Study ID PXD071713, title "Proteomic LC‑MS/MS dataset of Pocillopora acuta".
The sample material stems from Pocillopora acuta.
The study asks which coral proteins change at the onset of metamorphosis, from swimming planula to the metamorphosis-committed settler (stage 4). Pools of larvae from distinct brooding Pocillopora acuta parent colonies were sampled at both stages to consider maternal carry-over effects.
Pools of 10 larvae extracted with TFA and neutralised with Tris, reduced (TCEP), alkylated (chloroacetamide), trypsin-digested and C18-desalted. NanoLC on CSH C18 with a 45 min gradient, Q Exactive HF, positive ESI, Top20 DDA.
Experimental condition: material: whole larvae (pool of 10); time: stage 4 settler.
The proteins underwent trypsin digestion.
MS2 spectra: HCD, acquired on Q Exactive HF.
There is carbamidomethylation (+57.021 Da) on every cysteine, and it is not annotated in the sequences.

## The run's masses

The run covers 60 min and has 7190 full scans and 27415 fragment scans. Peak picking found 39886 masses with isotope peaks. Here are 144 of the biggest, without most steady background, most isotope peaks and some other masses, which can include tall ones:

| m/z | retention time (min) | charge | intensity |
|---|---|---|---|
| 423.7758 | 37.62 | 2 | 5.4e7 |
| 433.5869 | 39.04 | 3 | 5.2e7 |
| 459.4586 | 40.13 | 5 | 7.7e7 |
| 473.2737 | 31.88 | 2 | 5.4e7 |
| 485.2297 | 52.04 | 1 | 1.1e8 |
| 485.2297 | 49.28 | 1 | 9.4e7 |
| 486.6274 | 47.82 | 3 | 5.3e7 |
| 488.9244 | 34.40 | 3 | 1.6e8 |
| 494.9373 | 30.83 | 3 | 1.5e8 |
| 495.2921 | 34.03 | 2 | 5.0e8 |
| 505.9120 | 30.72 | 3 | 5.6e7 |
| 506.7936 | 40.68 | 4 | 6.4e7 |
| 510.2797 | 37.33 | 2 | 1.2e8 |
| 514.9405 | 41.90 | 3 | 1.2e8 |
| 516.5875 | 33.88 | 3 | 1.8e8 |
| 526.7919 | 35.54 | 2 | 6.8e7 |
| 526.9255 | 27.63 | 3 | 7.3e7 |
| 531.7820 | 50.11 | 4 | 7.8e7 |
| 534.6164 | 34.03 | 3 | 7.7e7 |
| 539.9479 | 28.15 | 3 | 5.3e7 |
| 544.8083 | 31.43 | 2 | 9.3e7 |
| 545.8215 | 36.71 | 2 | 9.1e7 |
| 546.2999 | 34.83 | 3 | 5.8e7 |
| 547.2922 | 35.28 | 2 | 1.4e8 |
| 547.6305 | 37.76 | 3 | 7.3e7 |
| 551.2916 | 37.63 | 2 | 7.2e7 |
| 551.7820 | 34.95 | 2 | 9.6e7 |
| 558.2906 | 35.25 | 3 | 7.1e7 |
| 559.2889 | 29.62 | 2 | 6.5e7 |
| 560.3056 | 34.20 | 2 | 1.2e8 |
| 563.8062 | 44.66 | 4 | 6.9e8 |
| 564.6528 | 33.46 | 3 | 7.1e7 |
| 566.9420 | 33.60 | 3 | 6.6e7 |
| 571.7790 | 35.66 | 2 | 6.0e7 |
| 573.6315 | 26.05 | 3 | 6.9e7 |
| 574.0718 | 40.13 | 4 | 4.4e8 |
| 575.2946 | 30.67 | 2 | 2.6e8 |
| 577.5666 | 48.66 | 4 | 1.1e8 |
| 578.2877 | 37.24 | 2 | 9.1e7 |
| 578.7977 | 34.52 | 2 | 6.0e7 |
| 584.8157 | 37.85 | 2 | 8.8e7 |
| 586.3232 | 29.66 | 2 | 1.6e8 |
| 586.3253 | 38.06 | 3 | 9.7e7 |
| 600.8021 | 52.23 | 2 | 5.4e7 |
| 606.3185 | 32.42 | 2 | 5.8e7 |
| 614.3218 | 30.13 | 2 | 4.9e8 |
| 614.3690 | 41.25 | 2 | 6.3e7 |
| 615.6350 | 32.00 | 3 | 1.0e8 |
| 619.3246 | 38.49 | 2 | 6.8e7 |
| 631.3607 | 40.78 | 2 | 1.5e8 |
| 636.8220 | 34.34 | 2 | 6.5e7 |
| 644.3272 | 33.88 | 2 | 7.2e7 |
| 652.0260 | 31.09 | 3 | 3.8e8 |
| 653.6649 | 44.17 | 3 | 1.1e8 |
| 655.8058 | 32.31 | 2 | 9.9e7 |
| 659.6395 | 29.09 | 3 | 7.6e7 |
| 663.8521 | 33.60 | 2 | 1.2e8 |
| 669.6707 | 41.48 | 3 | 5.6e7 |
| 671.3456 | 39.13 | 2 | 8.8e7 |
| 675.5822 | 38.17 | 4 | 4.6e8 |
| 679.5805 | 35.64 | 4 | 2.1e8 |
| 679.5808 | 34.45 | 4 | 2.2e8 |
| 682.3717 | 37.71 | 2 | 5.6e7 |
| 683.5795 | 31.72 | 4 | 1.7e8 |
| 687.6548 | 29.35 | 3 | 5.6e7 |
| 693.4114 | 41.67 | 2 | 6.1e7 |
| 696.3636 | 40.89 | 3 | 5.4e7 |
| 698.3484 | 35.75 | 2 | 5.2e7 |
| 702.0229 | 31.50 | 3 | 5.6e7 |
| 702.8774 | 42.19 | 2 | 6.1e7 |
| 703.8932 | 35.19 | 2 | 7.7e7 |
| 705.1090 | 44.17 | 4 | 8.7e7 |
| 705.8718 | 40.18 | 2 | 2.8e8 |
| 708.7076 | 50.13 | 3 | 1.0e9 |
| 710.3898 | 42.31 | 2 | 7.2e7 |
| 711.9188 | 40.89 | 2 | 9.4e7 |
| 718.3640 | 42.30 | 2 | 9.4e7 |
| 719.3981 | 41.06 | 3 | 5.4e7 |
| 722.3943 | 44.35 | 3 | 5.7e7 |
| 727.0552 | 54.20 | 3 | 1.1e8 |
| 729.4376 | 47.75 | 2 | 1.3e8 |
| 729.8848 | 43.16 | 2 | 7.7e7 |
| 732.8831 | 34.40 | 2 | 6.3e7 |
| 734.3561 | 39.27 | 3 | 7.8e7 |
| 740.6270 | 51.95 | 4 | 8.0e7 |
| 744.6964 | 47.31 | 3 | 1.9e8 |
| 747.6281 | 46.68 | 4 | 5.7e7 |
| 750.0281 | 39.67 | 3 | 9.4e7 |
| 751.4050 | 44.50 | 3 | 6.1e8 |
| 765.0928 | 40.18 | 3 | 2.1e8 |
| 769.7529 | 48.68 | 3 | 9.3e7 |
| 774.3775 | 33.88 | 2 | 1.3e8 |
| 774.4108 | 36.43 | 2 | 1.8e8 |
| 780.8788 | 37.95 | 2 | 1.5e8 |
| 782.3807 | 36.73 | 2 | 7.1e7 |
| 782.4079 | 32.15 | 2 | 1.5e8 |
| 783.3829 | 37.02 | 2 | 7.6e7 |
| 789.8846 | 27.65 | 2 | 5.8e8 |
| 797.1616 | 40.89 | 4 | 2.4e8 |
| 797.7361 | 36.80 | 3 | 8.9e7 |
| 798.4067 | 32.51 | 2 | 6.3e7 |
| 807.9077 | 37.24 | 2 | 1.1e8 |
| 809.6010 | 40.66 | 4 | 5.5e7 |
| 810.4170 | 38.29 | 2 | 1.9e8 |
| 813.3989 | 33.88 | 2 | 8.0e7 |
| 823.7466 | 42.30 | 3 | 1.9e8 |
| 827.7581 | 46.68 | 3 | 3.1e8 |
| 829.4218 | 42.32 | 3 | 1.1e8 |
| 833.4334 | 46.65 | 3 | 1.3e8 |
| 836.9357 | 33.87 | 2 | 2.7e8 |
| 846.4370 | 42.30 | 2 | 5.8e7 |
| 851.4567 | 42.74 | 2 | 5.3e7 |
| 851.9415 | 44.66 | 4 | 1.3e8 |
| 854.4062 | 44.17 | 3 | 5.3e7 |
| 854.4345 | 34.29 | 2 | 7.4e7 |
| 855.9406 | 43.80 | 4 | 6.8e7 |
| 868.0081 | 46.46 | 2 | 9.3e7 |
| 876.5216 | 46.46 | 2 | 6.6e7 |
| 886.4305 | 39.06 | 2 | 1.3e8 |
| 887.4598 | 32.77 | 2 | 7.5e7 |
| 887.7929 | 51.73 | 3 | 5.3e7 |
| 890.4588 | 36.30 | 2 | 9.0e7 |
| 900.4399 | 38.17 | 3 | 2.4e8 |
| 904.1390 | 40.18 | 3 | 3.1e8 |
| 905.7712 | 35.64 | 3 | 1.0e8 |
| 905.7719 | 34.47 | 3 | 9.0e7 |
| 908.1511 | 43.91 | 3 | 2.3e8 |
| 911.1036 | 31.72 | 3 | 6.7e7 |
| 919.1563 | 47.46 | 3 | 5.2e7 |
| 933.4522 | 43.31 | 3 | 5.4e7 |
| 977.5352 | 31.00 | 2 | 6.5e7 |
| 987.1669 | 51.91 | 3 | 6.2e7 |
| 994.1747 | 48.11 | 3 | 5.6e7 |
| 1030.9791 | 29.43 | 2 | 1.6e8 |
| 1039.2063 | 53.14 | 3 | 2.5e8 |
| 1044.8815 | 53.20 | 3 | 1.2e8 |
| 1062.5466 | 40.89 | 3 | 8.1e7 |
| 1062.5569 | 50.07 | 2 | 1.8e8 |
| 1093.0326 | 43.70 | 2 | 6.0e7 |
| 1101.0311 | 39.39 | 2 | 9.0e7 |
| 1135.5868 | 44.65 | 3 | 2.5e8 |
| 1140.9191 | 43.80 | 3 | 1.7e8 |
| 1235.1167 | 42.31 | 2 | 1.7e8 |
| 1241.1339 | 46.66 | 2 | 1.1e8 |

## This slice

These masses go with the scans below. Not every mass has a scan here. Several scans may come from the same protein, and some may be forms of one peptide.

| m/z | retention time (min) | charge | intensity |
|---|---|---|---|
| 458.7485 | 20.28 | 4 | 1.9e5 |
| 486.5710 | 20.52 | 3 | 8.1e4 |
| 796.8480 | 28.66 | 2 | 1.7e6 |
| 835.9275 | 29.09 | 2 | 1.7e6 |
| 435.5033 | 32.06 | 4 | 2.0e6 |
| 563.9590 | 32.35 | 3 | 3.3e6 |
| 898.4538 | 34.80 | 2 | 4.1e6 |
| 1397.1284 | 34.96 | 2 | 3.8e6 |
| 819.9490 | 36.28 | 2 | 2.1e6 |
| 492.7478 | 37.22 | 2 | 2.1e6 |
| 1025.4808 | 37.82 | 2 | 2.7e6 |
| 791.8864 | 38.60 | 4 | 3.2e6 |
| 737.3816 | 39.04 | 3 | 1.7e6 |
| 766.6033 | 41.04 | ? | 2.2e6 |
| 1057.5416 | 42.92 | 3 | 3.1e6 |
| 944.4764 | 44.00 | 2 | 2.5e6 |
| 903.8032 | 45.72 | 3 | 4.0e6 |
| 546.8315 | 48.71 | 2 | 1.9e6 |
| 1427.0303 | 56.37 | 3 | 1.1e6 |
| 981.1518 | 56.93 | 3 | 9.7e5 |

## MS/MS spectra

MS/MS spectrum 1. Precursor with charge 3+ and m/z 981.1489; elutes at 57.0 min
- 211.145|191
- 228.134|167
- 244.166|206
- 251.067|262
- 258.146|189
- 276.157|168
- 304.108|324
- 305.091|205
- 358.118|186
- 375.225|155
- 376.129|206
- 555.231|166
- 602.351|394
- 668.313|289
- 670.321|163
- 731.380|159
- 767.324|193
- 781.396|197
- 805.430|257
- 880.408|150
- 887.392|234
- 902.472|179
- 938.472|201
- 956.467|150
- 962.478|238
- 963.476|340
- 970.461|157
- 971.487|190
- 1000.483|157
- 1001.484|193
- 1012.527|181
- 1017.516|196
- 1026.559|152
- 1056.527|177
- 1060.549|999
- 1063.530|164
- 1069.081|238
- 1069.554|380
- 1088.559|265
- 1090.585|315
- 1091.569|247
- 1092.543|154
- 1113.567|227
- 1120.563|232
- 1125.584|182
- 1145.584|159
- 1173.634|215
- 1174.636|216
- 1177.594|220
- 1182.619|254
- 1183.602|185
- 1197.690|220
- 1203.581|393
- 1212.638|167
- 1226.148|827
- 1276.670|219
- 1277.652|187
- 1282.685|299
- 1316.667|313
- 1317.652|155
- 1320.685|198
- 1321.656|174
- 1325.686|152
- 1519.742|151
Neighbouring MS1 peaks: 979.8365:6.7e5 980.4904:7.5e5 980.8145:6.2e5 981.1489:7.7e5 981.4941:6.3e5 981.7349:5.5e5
Matched peaks: 244.166 [y2], 1060.549 [y9], 1173.634 [y10], 1320.685 [y11], 970.461 [y16(2+)], 887.392 [b8], 1000.483 [b9], 1001.484 [b9+i], 1174.636 [y10+i]
Putative IDs:
1. ACEAELNVLPFCSQFIPMNVIDFPK via the M+2 peak	moderate
From: 10-formyltetrahydrofolate dehydrogenase (pdam_00003300, A0A3M6TI13, Pocillopora damicornis), if the peptide is right

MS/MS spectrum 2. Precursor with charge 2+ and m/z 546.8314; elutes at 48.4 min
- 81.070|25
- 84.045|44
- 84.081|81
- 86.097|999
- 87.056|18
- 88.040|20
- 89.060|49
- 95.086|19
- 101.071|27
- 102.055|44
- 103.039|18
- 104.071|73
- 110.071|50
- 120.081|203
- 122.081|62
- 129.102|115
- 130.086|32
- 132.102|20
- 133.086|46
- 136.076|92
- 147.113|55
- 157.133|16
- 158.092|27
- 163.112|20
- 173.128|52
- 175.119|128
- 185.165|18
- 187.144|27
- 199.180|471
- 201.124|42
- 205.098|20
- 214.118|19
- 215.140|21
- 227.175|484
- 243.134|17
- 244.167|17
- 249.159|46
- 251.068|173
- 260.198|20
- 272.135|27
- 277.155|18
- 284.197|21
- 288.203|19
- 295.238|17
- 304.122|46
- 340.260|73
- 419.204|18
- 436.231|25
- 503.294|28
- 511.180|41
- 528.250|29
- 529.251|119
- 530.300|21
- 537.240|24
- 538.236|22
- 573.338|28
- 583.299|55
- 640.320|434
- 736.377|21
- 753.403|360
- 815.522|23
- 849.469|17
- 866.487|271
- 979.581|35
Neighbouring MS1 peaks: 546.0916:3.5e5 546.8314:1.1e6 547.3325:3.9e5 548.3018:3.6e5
Matched peaks: 175.119 [y1], 436.231 [y3], 583.299 [y4], 640.320 [y5], 753.403 [y6], 866.487 [y7], 979.581 [y8], 227.175 [b2], 340.260 [b3], 158.092 [y1-17], 272.135 [y2-17], 419.204 [y3-17], 736.377 [y6-17], 849.469 [y7-17], 199.180 [a2], 205.098 [internal GF], 284.197 [internal ILG], 86.097 [imm(L/I)], 87.056 [imm(N)], 120.081 [imm(F)]
Putative IDs:
1. LLILGFFNR	very high
From: Translocation protein SEC62 (PMEA_00016689, A0AAU9VT11, Pocillopora meandrina)

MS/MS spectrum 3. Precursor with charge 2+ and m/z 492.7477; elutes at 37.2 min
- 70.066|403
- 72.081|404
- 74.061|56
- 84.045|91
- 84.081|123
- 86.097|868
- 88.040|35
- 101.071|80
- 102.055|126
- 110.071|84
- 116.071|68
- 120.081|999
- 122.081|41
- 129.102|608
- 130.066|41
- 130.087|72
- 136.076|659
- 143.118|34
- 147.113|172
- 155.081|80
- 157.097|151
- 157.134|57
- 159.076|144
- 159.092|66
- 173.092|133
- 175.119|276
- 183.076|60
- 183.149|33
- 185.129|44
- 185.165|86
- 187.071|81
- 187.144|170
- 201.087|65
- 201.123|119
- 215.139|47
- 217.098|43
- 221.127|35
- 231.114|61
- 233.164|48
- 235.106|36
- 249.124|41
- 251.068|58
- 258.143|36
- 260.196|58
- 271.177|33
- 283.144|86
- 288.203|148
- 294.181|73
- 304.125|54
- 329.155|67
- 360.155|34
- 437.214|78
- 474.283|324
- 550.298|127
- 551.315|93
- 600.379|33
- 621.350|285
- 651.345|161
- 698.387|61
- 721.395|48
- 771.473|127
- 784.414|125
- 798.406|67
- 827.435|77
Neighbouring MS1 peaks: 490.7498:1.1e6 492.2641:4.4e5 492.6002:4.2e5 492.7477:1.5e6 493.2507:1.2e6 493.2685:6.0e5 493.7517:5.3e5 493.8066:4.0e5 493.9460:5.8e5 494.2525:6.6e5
Matched peaks: 175.119 [y1], 288.203 [y2], 474.283 [y3], 621.350 [y4], 784.414 [y5], 201.087 [b2], 271.177 [y2-17], 183.076 [b2-18], 102.055 [a1], 173.092 [a2], 235.106 [internal AY], 84.045 [imm(E-18)], 86.097 [imm(L/I)], 120.081 [imm(F)], 136.076 [imm(Y)], 159.092 [imm(W)]
Putative IDs:
1. EAYFWLR	moderate
From: dolichyl-diphosphooligosaccharide--protein glycotransferase (pdam_00015309, A0A3M6U6Y6, Pocillopora damicornis), if the peptide is right

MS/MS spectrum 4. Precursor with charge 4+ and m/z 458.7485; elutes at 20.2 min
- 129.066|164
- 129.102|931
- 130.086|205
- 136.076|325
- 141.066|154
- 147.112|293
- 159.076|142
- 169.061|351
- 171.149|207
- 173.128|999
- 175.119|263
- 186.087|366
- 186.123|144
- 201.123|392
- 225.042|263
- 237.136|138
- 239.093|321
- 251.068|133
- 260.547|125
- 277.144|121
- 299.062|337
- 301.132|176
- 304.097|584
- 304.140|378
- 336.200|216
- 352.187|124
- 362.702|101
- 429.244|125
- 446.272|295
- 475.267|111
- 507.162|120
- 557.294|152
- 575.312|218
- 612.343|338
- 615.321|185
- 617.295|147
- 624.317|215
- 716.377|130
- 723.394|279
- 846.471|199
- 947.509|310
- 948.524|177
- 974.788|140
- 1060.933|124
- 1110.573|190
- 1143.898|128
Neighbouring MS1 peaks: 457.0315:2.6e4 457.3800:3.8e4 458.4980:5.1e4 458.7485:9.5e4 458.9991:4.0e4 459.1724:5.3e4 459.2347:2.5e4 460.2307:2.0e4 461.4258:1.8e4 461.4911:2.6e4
Matched peaks: 147.112 [y1], 446.272 [y4], 575.312 [y5], 846.471 [y8], 947.509 [y9], 1110.573 [y10], 624.317 [y11(2+)], 723.394 [y13(2+)], 186.087 [b2], 129.102 [y1-18], 130.086 [y1-17], 429.244 [y4-17], 557.294 [y5-18], 615.321 [y11-18(2+)], 169.061 [b2-17], 336.200 [internal VVH], 136.076 [imm(Y)]
Putative IDs:
1. GQTVVVHYTGTLENGKK via the M+1 peak	very high
From: peptidylprolyl isomerase (pdam_00018243, A0A3M6URF4, Pocillopora damicornis)

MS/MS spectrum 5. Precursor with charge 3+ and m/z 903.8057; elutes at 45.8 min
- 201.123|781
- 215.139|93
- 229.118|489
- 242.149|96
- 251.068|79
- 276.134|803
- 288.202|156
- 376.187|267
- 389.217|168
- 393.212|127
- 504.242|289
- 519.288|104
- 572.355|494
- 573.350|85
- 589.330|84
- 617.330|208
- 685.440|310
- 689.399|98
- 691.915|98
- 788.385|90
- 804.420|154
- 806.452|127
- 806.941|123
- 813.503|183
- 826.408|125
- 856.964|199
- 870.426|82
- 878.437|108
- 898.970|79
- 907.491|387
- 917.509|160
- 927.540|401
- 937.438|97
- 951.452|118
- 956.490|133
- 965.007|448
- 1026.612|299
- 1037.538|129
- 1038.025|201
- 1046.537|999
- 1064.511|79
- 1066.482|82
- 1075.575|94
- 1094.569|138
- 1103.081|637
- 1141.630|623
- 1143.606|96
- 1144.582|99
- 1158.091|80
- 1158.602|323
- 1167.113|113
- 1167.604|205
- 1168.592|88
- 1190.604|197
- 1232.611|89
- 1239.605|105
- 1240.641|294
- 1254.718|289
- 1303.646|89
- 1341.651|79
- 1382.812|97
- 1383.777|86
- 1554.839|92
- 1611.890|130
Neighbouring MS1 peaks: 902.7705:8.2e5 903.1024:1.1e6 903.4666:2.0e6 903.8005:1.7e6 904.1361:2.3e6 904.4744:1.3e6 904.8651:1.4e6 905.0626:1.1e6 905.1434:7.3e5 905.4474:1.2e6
Matched peaks: nothing assigned
Putative IDs: none found

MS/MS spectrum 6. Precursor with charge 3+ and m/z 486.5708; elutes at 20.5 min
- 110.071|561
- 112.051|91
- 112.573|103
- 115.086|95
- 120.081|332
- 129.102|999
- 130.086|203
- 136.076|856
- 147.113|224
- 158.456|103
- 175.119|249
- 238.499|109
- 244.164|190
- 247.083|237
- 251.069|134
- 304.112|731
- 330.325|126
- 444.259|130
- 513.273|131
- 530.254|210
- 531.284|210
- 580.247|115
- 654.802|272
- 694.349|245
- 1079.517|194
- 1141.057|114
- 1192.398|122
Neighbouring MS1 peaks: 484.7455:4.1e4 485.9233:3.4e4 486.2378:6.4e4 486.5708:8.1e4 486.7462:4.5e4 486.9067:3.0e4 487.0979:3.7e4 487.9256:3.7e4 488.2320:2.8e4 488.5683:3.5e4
Matched peaks: nothing assigned
Putative IDs: no reliable match

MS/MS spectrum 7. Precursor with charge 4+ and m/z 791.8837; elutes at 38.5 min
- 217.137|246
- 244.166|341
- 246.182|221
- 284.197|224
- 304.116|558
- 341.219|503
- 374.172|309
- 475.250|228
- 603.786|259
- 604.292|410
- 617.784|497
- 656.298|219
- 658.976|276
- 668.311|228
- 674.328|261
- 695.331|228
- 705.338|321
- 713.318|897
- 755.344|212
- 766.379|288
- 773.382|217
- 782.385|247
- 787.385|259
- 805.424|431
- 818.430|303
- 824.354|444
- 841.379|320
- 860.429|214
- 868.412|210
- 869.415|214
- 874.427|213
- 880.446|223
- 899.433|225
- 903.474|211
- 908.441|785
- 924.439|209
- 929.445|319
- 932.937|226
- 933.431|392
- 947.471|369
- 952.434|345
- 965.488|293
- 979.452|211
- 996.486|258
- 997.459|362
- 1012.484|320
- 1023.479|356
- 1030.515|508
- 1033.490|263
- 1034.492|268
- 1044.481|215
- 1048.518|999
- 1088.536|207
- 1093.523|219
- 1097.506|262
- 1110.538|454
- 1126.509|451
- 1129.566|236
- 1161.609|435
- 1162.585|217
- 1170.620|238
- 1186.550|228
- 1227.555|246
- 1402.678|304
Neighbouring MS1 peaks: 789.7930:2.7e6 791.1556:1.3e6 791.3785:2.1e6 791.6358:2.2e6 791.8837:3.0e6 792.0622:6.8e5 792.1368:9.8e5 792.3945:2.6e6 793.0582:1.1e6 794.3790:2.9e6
Matched peaks: 475.250 [y4], 604.292 [y5], 705.338 [y6], 818.430 [y7], 947.471 [y8], 1048.518 [y9], 1161.609 [y10], 908.441 [y16(2+)], 1097.506 [b9], 617.784 [b10(2+)], 674.328 [b11(2+)], 773.382 [b13(2+)], 932.937 [b16(2+)], 782.385 [b20(3+)], 929.445 [y8-18], 1030.515 [y9-18], 899.433 [y16-18(2+)], 924.439 [b16-17(2+)], 933.431 [b16(2+)+i]
Putative IDs:
1. KMDEYVAM[Oxidation]LHLPTFDGHLTELTEEQAK via the M+2 peak	low
2. KM[Oxidation]DEYVAMLHLPTFDGHLTELTEEQAK via the M+2 peak	very low
Too few site-determining ions to place the modification firmly.
From: Adenosylhomocysteinase (PMEA_00004933, A0AAU9WC33, Pocillopora meandrina)

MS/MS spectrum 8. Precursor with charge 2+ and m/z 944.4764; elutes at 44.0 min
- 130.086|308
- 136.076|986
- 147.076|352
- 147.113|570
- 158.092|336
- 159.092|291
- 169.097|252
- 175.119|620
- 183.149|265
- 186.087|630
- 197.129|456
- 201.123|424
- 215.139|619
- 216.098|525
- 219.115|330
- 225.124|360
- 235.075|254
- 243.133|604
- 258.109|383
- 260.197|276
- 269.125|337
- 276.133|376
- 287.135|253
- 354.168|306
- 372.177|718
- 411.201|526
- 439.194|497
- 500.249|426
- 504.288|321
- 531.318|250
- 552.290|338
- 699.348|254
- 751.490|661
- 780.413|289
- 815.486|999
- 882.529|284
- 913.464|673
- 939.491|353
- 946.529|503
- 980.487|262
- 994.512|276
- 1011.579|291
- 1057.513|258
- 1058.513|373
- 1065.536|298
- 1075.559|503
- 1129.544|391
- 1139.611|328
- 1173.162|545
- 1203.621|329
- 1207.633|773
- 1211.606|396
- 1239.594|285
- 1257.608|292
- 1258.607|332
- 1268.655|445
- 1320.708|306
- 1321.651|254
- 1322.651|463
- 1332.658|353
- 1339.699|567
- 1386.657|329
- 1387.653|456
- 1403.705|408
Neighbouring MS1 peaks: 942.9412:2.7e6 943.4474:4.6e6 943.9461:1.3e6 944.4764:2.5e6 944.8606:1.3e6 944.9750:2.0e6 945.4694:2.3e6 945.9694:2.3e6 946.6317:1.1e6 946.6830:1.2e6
Matched peaks: 175.119 [y1], 815.486 [y7], 946.529 [y8], 1075.559 [y9], 1203.621 [y10], 1332.658 [y11], 1403.705 [y12], 243.133 [b2], 372.177 [b3], 158.092 [y1-17], 882.529 [y8-64], 1339.699 [y12-64], 1386.657 [y12-17], 225.124 [b2-18], 354.168 [b3-18], 215.139 [a2], 1387.653 [y12-17+i]
Putative IDs:
1. EIEIAEQEMPGLM[Oxidation]LLR	very high
From: Adenosylhomocysteinase (PMEA_00004933, A0AAU9WC33, Pocillopora meandrina)

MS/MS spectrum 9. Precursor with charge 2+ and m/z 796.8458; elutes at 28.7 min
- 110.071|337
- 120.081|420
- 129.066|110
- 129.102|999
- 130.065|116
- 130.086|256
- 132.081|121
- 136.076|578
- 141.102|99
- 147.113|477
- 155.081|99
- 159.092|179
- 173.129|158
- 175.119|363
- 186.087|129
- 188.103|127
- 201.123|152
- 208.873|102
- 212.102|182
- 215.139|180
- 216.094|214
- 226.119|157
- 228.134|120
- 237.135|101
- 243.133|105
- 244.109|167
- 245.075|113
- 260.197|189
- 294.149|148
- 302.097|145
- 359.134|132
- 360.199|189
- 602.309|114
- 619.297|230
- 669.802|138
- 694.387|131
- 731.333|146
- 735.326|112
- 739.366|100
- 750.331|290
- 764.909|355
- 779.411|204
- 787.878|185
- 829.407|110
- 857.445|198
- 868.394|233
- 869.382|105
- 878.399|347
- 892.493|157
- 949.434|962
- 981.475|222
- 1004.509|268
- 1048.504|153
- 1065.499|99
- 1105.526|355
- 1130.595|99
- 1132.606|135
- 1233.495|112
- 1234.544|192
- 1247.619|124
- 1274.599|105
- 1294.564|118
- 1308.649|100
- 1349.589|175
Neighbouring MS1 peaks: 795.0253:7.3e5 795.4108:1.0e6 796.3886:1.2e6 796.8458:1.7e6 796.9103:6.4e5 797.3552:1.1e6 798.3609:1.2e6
Matched peaks: 175.119 [y1], 360.199 [y3], 619.297 [y5], 750.331 [y6], 878.399 [y7], 949.434 [y8], 1048.504 [y9], 1105.526 [y10], 1349.589 [y12], 244.109 [b2], 359.134 [b3], 1233.495 [b11], 228.134 [internal GVA], 302.097 [internal DEG], 159.092 [imm(W)]
Putative IDs:
1. GWDEGVAQMCVGQR	high
From: peptidylprolyl isomerase (pdam_00018243, A0A3M6URF4, Pocillopora damicornis)
Probably co-isolated: NTEDKFYYGDVLK (2+), giving 147.113 [y1], 260.197 [y2], 735.326 [b6], 857.445 [y7], 1004.509 [y8], 1132.606 [y9]

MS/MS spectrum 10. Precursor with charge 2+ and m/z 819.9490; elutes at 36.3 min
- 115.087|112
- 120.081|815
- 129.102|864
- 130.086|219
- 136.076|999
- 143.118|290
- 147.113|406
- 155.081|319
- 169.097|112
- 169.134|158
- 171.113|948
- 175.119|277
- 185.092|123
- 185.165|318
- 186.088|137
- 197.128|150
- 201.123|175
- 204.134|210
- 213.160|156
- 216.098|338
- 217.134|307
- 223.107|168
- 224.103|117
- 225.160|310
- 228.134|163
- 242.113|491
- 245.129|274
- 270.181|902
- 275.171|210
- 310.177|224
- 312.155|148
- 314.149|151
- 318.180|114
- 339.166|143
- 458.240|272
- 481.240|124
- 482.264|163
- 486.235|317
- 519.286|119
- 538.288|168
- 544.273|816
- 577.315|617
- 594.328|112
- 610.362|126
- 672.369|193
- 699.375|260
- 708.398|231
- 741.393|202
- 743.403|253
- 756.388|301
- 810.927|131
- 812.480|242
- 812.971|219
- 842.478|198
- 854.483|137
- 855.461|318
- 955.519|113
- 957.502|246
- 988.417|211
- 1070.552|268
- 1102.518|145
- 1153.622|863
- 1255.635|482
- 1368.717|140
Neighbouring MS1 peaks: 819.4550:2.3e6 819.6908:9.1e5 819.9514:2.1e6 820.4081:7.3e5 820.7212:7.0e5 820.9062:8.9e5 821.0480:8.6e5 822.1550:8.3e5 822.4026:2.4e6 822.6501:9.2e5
Matched peaks: 147.113 [y1], 310.177 [y2], 538.288 [y4], 708.398 [y6], 855.461 [y7], 1070.552 [y9], 1255.635 [y11], 1368.717 [y12], 171.113 [b2], 270.181 [b3], 129.102 [y1-18], 130.086 [y1-17], 143.118 [a2], 318.180 [internal FGL], 120.081 [imm(F)], 136.076 [imm(Y)]
Putative IDs:
1. VAVIGQSQFGLEVYK via the M+1 peak	very high
From: 10-formyltetrahydrofolate dehydrogenase (pdam_00003300, A0A3M6TI13, Pocillopora damicornis)

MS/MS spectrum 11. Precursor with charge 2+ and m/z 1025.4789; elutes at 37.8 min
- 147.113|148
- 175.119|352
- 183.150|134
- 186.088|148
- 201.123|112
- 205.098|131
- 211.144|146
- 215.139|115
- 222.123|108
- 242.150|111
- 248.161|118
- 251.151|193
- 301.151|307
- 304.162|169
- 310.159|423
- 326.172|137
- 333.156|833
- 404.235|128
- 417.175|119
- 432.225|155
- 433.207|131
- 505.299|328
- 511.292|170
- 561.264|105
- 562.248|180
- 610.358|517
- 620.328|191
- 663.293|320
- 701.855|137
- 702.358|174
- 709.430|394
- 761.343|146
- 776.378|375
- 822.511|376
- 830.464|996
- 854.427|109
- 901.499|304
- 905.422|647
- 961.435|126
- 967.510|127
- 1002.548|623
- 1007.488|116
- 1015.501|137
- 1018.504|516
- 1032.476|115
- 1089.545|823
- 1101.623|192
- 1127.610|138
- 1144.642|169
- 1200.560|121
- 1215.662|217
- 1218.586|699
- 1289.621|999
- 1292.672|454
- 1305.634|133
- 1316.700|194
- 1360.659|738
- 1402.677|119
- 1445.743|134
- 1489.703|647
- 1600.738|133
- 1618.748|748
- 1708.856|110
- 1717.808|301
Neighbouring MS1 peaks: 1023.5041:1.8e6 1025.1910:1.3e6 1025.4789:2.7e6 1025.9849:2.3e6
Matched peaks: 175.119 [y1], 304.162 [y2], 433.207 [y3], 562.248 [y4], 663.293 [y5], 776.378 [y6], 905.422 [y7], 1018.504 [y8], 1089.545 [y9], 1218.586 [y10], 1289.621 [y11], 1360.659 [y12], 1489.703 [y13], 1618.748 [y14], 1717.808 [y15], 205.098 [b2], 333.156 [b3], 432.225 [b4], 561.264 [b5], 761.343 [b7], 961.435 [b9], 1600.738 [b15-17], 186.088 [internal GQ], 215.139 [internal LT]
Putative IDs:
1. FGQVEEAAEAIELTEEER	very high
From: 10-formyltetrahydrofolate dehydrogenase (pdam_00003300, A0A3M6TI13, Pocillopora damicornis)

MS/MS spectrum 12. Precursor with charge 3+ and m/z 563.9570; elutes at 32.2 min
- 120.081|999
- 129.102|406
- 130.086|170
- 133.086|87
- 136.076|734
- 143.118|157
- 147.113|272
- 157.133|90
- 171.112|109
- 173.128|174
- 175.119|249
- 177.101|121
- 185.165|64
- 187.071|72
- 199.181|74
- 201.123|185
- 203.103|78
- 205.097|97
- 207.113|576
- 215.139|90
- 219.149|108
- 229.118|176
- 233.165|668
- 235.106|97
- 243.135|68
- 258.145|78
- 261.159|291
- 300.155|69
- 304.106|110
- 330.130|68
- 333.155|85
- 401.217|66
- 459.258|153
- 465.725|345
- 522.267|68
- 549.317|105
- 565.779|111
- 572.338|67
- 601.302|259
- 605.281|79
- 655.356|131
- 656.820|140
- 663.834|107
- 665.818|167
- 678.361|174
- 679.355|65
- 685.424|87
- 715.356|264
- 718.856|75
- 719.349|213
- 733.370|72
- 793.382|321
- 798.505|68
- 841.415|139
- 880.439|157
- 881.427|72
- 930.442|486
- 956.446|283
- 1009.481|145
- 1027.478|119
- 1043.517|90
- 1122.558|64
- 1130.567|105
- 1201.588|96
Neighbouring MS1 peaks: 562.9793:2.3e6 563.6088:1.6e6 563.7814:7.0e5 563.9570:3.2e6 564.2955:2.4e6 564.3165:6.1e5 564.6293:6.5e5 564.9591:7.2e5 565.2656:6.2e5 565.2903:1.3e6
Matched peaks: 175.119 [y1], 549.317 [y4], 678.361 [y5], 793.382 [y6], 930.442 [y7], 465.725 [y7(2+)], 1043.517 [y8], 522.267 [y8(2+)], 1130.567 [y9], 565.779 [y9(2+)], 1201.588 [y10], 601.302 [y10(2+)], 665.818 [y11(2+)], 715.356 [y12(2+)], 261.159 [b2], 656.820 [y11-18(2+)], 233.165 [a2], 173.128 [internal SI-28], 201.123 [internal SI], 229.118 [internal VE], 300.155 [internal VEA], 120.081 [imm(F)]
Putative IDs:
1. LFVEASIHDEFVQR	very high
From: 10-formyltetrahydrofolate dehydrogenase (pdam_00003300, A0A3M6TI13, Pocillopora damicornis)

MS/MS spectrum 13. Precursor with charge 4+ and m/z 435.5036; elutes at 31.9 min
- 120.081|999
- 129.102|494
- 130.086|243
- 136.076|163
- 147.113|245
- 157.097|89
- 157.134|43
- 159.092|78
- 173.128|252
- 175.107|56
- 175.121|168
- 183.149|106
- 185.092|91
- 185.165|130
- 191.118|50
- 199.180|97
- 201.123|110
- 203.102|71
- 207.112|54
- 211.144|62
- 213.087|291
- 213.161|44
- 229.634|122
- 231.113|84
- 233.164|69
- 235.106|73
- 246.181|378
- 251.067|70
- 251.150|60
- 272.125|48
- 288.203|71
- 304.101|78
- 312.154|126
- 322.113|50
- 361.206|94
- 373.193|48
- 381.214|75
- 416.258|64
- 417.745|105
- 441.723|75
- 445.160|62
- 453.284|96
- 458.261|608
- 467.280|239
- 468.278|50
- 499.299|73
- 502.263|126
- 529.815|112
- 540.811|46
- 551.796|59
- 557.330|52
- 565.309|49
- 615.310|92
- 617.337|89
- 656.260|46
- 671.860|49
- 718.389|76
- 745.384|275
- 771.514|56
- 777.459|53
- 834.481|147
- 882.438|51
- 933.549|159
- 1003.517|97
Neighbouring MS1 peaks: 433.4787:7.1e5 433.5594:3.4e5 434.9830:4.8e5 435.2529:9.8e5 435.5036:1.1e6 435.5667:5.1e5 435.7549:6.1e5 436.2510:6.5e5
Matched peaks: 147.113 [y1], 246.181 [y2], 361.206 [y3], 458.261 [y4], 229.634 [y4(2+)], 557.330 [y5], 565.309 [b5], 777.459 [b7], 834.481 [b8], 417.745 [b8(2+)], 933.549 [b9], 467.280 [b9(2+)], 540.811 [b10(2+)], 129.102 [y1-18], 130.086 [y1-17], 157.097 [internal VG], 173.128 [internal TV-28], 185.092 [internal PD-28], 185.165 [internal IV-28], 201.123 [internal TV], 213.087 [internal PD], 213.161 [internal IV], 312.154 [internal VPD], 120.081 [imm(F)]
Putative IDs:
1. LKGHEIVGVFTVPDVK via the M+1 peak	very high
From: 10-formyltetrahydrofolate dehydrogenase (pdam_00003300, A0A3M6TI13, Pocillopora damicornis)

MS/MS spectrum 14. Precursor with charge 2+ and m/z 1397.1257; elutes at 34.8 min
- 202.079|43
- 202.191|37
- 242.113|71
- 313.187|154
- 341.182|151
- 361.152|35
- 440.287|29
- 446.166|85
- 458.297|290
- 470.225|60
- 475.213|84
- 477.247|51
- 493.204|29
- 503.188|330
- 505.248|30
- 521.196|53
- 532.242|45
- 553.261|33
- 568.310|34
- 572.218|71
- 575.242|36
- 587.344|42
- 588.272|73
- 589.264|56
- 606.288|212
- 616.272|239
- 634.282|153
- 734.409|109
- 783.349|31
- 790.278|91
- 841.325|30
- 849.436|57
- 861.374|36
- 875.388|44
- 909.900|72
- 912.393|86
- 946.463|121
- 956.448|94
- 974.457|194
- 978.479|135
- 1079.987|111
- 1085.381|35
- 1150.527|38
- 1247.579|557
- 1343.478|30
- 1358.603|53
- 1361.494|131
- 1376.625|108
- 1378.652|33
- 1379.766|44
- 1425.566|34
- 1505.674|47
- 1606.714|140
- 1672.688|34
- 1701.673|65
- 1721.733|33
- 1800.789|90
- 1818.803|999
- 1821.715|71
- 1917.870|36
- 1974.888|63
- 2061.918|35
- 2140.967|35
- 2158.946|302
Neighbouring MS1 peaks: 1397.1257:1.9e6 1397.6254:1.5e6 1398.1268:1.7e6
Matched peaks: nothing assigned
Putative IDs: none found
Seems to contain ions of: EGGYGGLPSGVPDTEEPGDEDFEPTIK (2+), giving 458.297 [y4], 521.196 [b6], 587.344 [y5], 634.282 [b7], 734.409 [y6], 849.436 [y7], 875.388 [b10], 974.457 [b11], 978.479 [y8], 1150.527 [y10], 1247.579 [y11], 1376.625 [y12], 1505.674 [y13], 1606.714 [y14], 1721.733 [y15], 1818.803 [y16], 1917.870 [y17], 1974.888 [y18], 2061.918 [y19]

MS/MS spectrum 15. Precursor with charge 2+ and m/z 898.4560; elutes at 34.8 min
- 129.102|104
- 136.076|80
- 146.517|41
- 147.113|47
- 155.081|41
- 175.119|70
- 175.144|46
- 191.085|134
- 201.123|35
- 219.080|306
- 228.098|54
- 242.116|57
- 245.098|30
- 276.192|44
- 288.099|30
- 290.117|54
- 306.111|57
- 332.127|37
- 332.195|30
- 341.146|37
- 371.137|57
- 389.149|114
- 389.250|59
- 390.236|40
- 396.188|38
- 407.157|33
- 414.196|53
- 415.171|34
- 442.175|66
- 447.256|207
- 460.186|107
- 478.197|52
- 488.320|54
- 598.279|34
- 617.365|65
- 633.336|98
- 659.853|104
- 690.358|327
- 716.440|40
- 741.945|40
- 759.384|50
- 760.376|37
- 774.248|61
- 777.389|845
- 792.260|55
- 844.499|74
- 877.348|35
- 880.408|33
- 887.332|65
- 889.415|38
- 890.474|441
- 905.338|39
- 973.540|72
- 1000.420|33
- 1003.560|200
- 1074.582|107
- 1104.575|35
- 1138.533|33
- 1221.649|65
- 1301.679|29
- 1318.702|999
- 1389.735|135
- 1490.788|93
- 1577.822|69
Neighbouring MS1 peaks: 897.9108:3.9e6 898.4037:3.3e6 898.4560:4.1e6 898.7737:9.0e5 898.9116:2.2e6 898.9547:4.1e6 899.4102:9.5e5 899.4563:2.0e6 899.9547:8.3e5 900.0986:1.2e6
Matched peaks: 175.119 [y1], 389.250 [y3], 488.320 [y4], 617.365 [y5], 716.440 [y6], 844.499 [y7], 973.540 [y8], 1074.582 [y9], 1221.649 [y10], 1318.702 [y11], 659.853 [y11(2+)], 1389.735 [y12], 1490.788 [y13], 1577.822 [y14], 219.080 [b2], 306.111 [b3], 407.157 [b4], 478.197 [b5], 1301.679 [y11-17], 155.081 [b2-64], 242.116 [b3-64], 288.099 [b3-18], 389.149 [b4-18], 414.196 [b5-64], 460.186 [b5-18], 191.085 [a2], 201.123 [internal VT]
Putative IDs:
1. M[Oxidation]ASTAPFTEQVEVTLR	high
From: Carbonyl reductase 1 (pdam_00012660, A0A3M6U197, Pocillopora damicornis)

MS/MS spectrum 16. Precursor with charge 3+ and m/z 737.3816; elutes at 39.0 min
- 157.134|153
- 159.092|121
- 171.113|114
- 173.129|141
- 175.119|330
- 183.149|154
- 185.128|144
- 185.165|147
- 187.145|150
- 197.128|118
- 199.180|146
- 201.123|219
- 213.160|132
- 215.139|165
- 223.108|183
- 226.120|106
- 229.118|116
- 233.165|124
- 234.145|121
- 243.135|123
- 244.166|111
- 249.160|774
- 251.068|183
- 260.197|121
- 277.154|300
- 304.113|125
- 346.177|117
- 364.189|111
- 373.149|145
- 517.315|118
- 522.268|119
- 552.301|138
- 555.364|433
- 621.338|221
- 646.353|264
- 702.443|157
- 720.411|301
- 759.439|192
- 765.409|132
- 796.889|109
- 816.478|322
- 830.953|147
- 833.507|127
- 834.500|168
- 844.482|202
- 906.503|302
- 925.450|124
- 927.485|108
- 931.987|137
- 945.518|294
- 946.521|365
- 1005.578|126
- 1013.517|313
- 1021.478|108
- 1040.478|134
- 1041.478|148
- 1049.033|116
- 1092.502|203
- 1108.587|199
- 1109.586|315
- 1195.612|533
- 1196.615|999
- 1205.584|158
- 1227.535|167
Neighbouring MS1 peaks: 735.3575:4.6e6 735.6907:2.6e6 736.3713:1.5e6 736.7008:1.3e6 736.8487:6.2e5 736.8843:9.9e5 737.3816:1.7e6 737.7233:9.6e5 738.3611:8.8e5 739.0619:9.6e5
Matched peaks: 175.119 [y1], 517.315 [y4], 646.353 [y5], 759.439 [y6], 906.503 [y7], 1005.578 [y8], 830.953 [y13(2+)], 931.987 [y15(2+)], 1013.517 [y16(2+)], 1049.033 [y17(2+)], 185.128 [b2], 1092.502 [b9], 1205.584 [b10], 157.134 [a2]
Putative IDs:
1. LAYSDQREEIVFLETQLR	high
From: Coronin (pdam_00017914, A0A3M6TD54, Pocillopora damicornis)

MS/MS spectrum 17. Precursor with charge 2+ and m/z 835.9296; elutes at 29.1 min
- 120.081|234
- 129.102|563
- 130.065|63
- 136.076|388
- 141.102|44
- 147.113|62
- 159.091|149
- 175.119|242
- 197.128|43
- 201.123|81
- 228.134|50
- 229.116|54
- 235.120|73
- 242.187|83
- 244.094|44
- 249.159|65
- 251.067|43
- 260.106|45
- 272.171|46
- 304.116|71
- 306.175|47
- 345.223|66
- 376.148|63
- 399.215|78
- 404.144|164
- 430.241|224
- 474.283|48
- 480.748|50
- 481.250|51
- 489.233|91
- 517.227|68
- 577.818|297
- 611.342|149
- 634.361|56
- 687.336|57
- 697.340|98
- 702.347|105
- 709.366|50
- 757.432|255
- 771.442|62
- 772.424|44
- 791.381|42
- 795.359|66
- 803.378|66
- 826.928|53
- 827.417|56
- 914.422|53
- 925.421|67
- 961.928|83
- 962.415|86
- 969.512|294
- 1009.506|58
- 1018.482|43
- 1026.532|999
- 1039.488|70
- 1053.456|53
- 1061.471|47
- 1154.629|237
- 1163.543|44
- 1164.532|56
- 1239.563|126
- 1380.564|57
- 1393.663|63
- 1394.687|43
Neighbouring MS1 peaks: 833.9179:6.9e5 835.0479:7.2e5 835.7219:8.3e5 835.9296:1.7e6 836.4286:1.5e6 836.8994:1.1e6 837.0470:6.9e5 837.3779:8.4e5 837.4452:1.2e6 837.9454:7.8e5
Matched peaks: nothing assigned
Putative IDs: unidentified

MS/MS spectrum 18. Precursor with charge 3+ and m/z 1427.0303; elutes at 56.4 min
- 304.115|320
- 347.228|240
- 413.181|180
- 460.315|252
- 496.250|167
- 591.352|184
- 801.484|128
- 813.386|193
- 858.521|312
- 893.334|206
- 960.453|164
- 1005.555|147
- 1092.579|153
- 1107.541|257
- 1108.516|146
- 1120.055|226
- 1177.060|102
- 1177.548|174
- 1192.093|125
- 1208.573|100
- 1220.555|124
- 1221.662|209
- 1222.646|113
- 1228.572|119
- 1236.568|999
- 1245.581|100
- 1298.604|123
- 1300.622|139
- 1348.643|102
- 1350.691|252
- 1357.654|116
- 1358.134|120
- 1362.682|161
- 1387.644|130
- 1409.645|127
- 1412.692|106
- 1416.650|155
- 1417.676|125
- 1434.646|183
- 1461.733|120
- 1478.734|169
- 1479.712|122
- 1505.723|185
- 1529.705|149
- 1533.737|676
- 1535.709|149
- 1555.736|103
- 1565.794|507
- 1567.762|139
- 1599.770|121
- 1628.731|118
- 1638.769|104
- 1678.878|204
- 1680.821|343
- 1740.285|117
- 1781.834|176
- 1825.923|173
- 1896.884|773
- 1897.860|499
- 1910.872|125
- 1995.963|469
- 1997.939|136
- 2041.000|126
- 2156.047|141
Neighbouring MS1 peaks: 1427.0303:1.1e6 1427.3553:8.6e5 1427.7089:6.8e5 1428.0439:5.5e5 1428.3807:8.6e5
Matched peaks: 347.228 [y3], 460.315 [y4], 591.352 [y5], 801.484 [y7], 858.521 [y8], 1221.662 [y11], 1350.691 [y12], 1478.734 [y13], 1565.794 [y14], 1678.878 [y15], 1825.923 [y16], 2041.000 [y18], 2156.047 [y19], 1192.093 [y21(2+)], 496.250 [b4], 813.386 [b7], 960.453 [b8], 1107.541 [b9], 1236.568 [b10], 1434.646 [b12], 1533.737 [b13], 1680.821 [b14], 1781.834 [b15], 1896.884 [b16], 1995.963 [b17], 1120.055 [b19(2+)], 1177.060 [b20(2+)], 1357.654 [b23(2+)], 1529.705 [b26(2+)], 1461.733 [y13-17], 1416.650 [b12-18], 1348.643 [b23-18(2+)], 1628.731 [b28-18(2+)], 1208.573 [a10]
Putative IDs:
1. [Gln->pyro-Glu]-QLDRPGYFFEPTVFTDVKDNTFLSQEESFGPIMIISK	very high
From: 10-formyltetrahydrofolate dehydrogenase (pdam_00003300, A0A3M6TI13, Pocillopora damicornis)

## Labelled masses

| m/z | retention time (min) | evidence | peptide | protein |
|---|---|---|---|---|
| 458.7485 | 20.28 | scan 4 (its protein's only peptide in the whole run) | GQTVVVHYTGTLENGKK via the M+1 peak | peptidylprolyl isomerase (A0A3M6URF4) (rests on one peptide) |
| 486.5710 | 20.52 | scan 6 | not assigned | - |
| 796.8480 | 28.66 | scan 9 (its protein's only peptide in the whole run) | GWDEGVAQMCVGQR | peptidylprolyl isomerase (A0A3M6URF4) (rests on one peptide) |
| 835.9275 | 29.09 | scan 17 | not assigned | - |
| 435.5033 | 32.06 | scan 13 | LKGHEIVGVFTVPDVK via the M+1 peak | 10-formyltetrahydrofolate dehydrogenase (A0A3M6TI13) |
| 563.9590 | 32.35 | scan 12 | LFVEASIHDEFVQR | 10-formyltetrahydrofolate dehydrogenase (A0A3M6TI13) |
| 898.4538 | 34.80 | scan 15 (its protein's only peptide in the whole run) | M[Oxidation]ASTAPFTEQVEVTLR | Carbonyl reductase 1 (A0A3M6U197) (rests on one peptide) |
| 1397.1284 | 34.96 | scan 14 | not assigned | - |
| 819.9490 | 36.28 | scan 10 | VAVIGQSQFGLEVYK via the M+1 peak | 10-formyltetrahydrofolate dehydrogenase (A0A3M6TI13) |
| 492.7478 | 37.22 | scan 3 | EAYFWLR (uncertain) | dolichyl-diphosphooligosaccharide--protein glycotransferase (A0A3M6U6Y6), if the peptide is right |
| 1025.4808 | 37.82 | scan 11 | FGQVEEAAEAIELTEEER | 10-formyltetrahydrofolate dehydrogenase (A0A3M6TI13) |
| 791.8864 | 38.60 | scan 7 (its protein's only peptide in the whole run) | KMDEYVAM[Oxidation]LHLPTFDGHLTELTEEQAK via the M+2 peak (site uncertain) | Adenosylhomocysteinase (A0AAU9WC33) (rests on one peptide) |
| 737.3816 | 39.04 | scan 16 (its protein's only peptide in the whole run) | LAYSDQREEIVFLETQLR | Coronin (A0A3M6TD54) (rests on one peptide) |
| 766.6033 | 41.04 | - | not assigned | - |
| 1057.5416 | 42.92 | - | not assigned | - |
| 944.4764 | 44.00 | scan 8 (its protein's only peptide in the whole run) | EIEIAEQEMPGLM[Oxidation]LLR | Adenosylhomocysteinase (A0AAU9WC33) (rests on one peptide) |
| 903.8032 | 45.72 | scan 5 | not assigned | - |
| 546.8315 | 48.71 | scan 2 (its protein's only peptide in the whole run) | LLILGFFNR | Translocation protein SEC62 (A0AAU9VT11) (rests on one peptide) |
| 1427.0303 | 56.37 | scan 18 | [Gln->pyro-Glu]-QLDRPGYFFEPTVFTDVKDNTFLSQEESFGPIMIISK | 10-formyltetrahydrofolate dehydrogenase (A0A3M6TI13) |
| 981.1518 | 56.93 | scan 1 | ACEAELNVLPFCSQFIPMNVIDFPK via the M+2 peak (uncertain) | 10-formyltetrahydrofolate dehydrogenase (A0A3M6TI13), if the peptide is right |

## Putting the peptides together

- Scans 4 and 9: 2 peptides of peptidylprolyl isomerase (pdam_00018243, A0A3M6URF4, Pocillopora damicornis). These scans cover residues 19-35 and 58-71 of its 107 residues.
- Scans 7 and 8: 2 peptides of Adenosylhomocysteinase (PMEA_00004933, A0AAU9WC33, Pocillopora meandrina). These scans cover residues 102-117 and 470-496 of its 514 residues.
- Scans 10, 11, 12, 13 and 18: 5 peptides of 10-formyltetrahydrofolate dehydrogenase (pdam_00003300, A0A3M6TI13, Pocillopora damicornis). These scans cover residues 28-42, 46-61, 331-348, 736-749 and 801-837 of its 925 residues. Scan 1 may belong here too.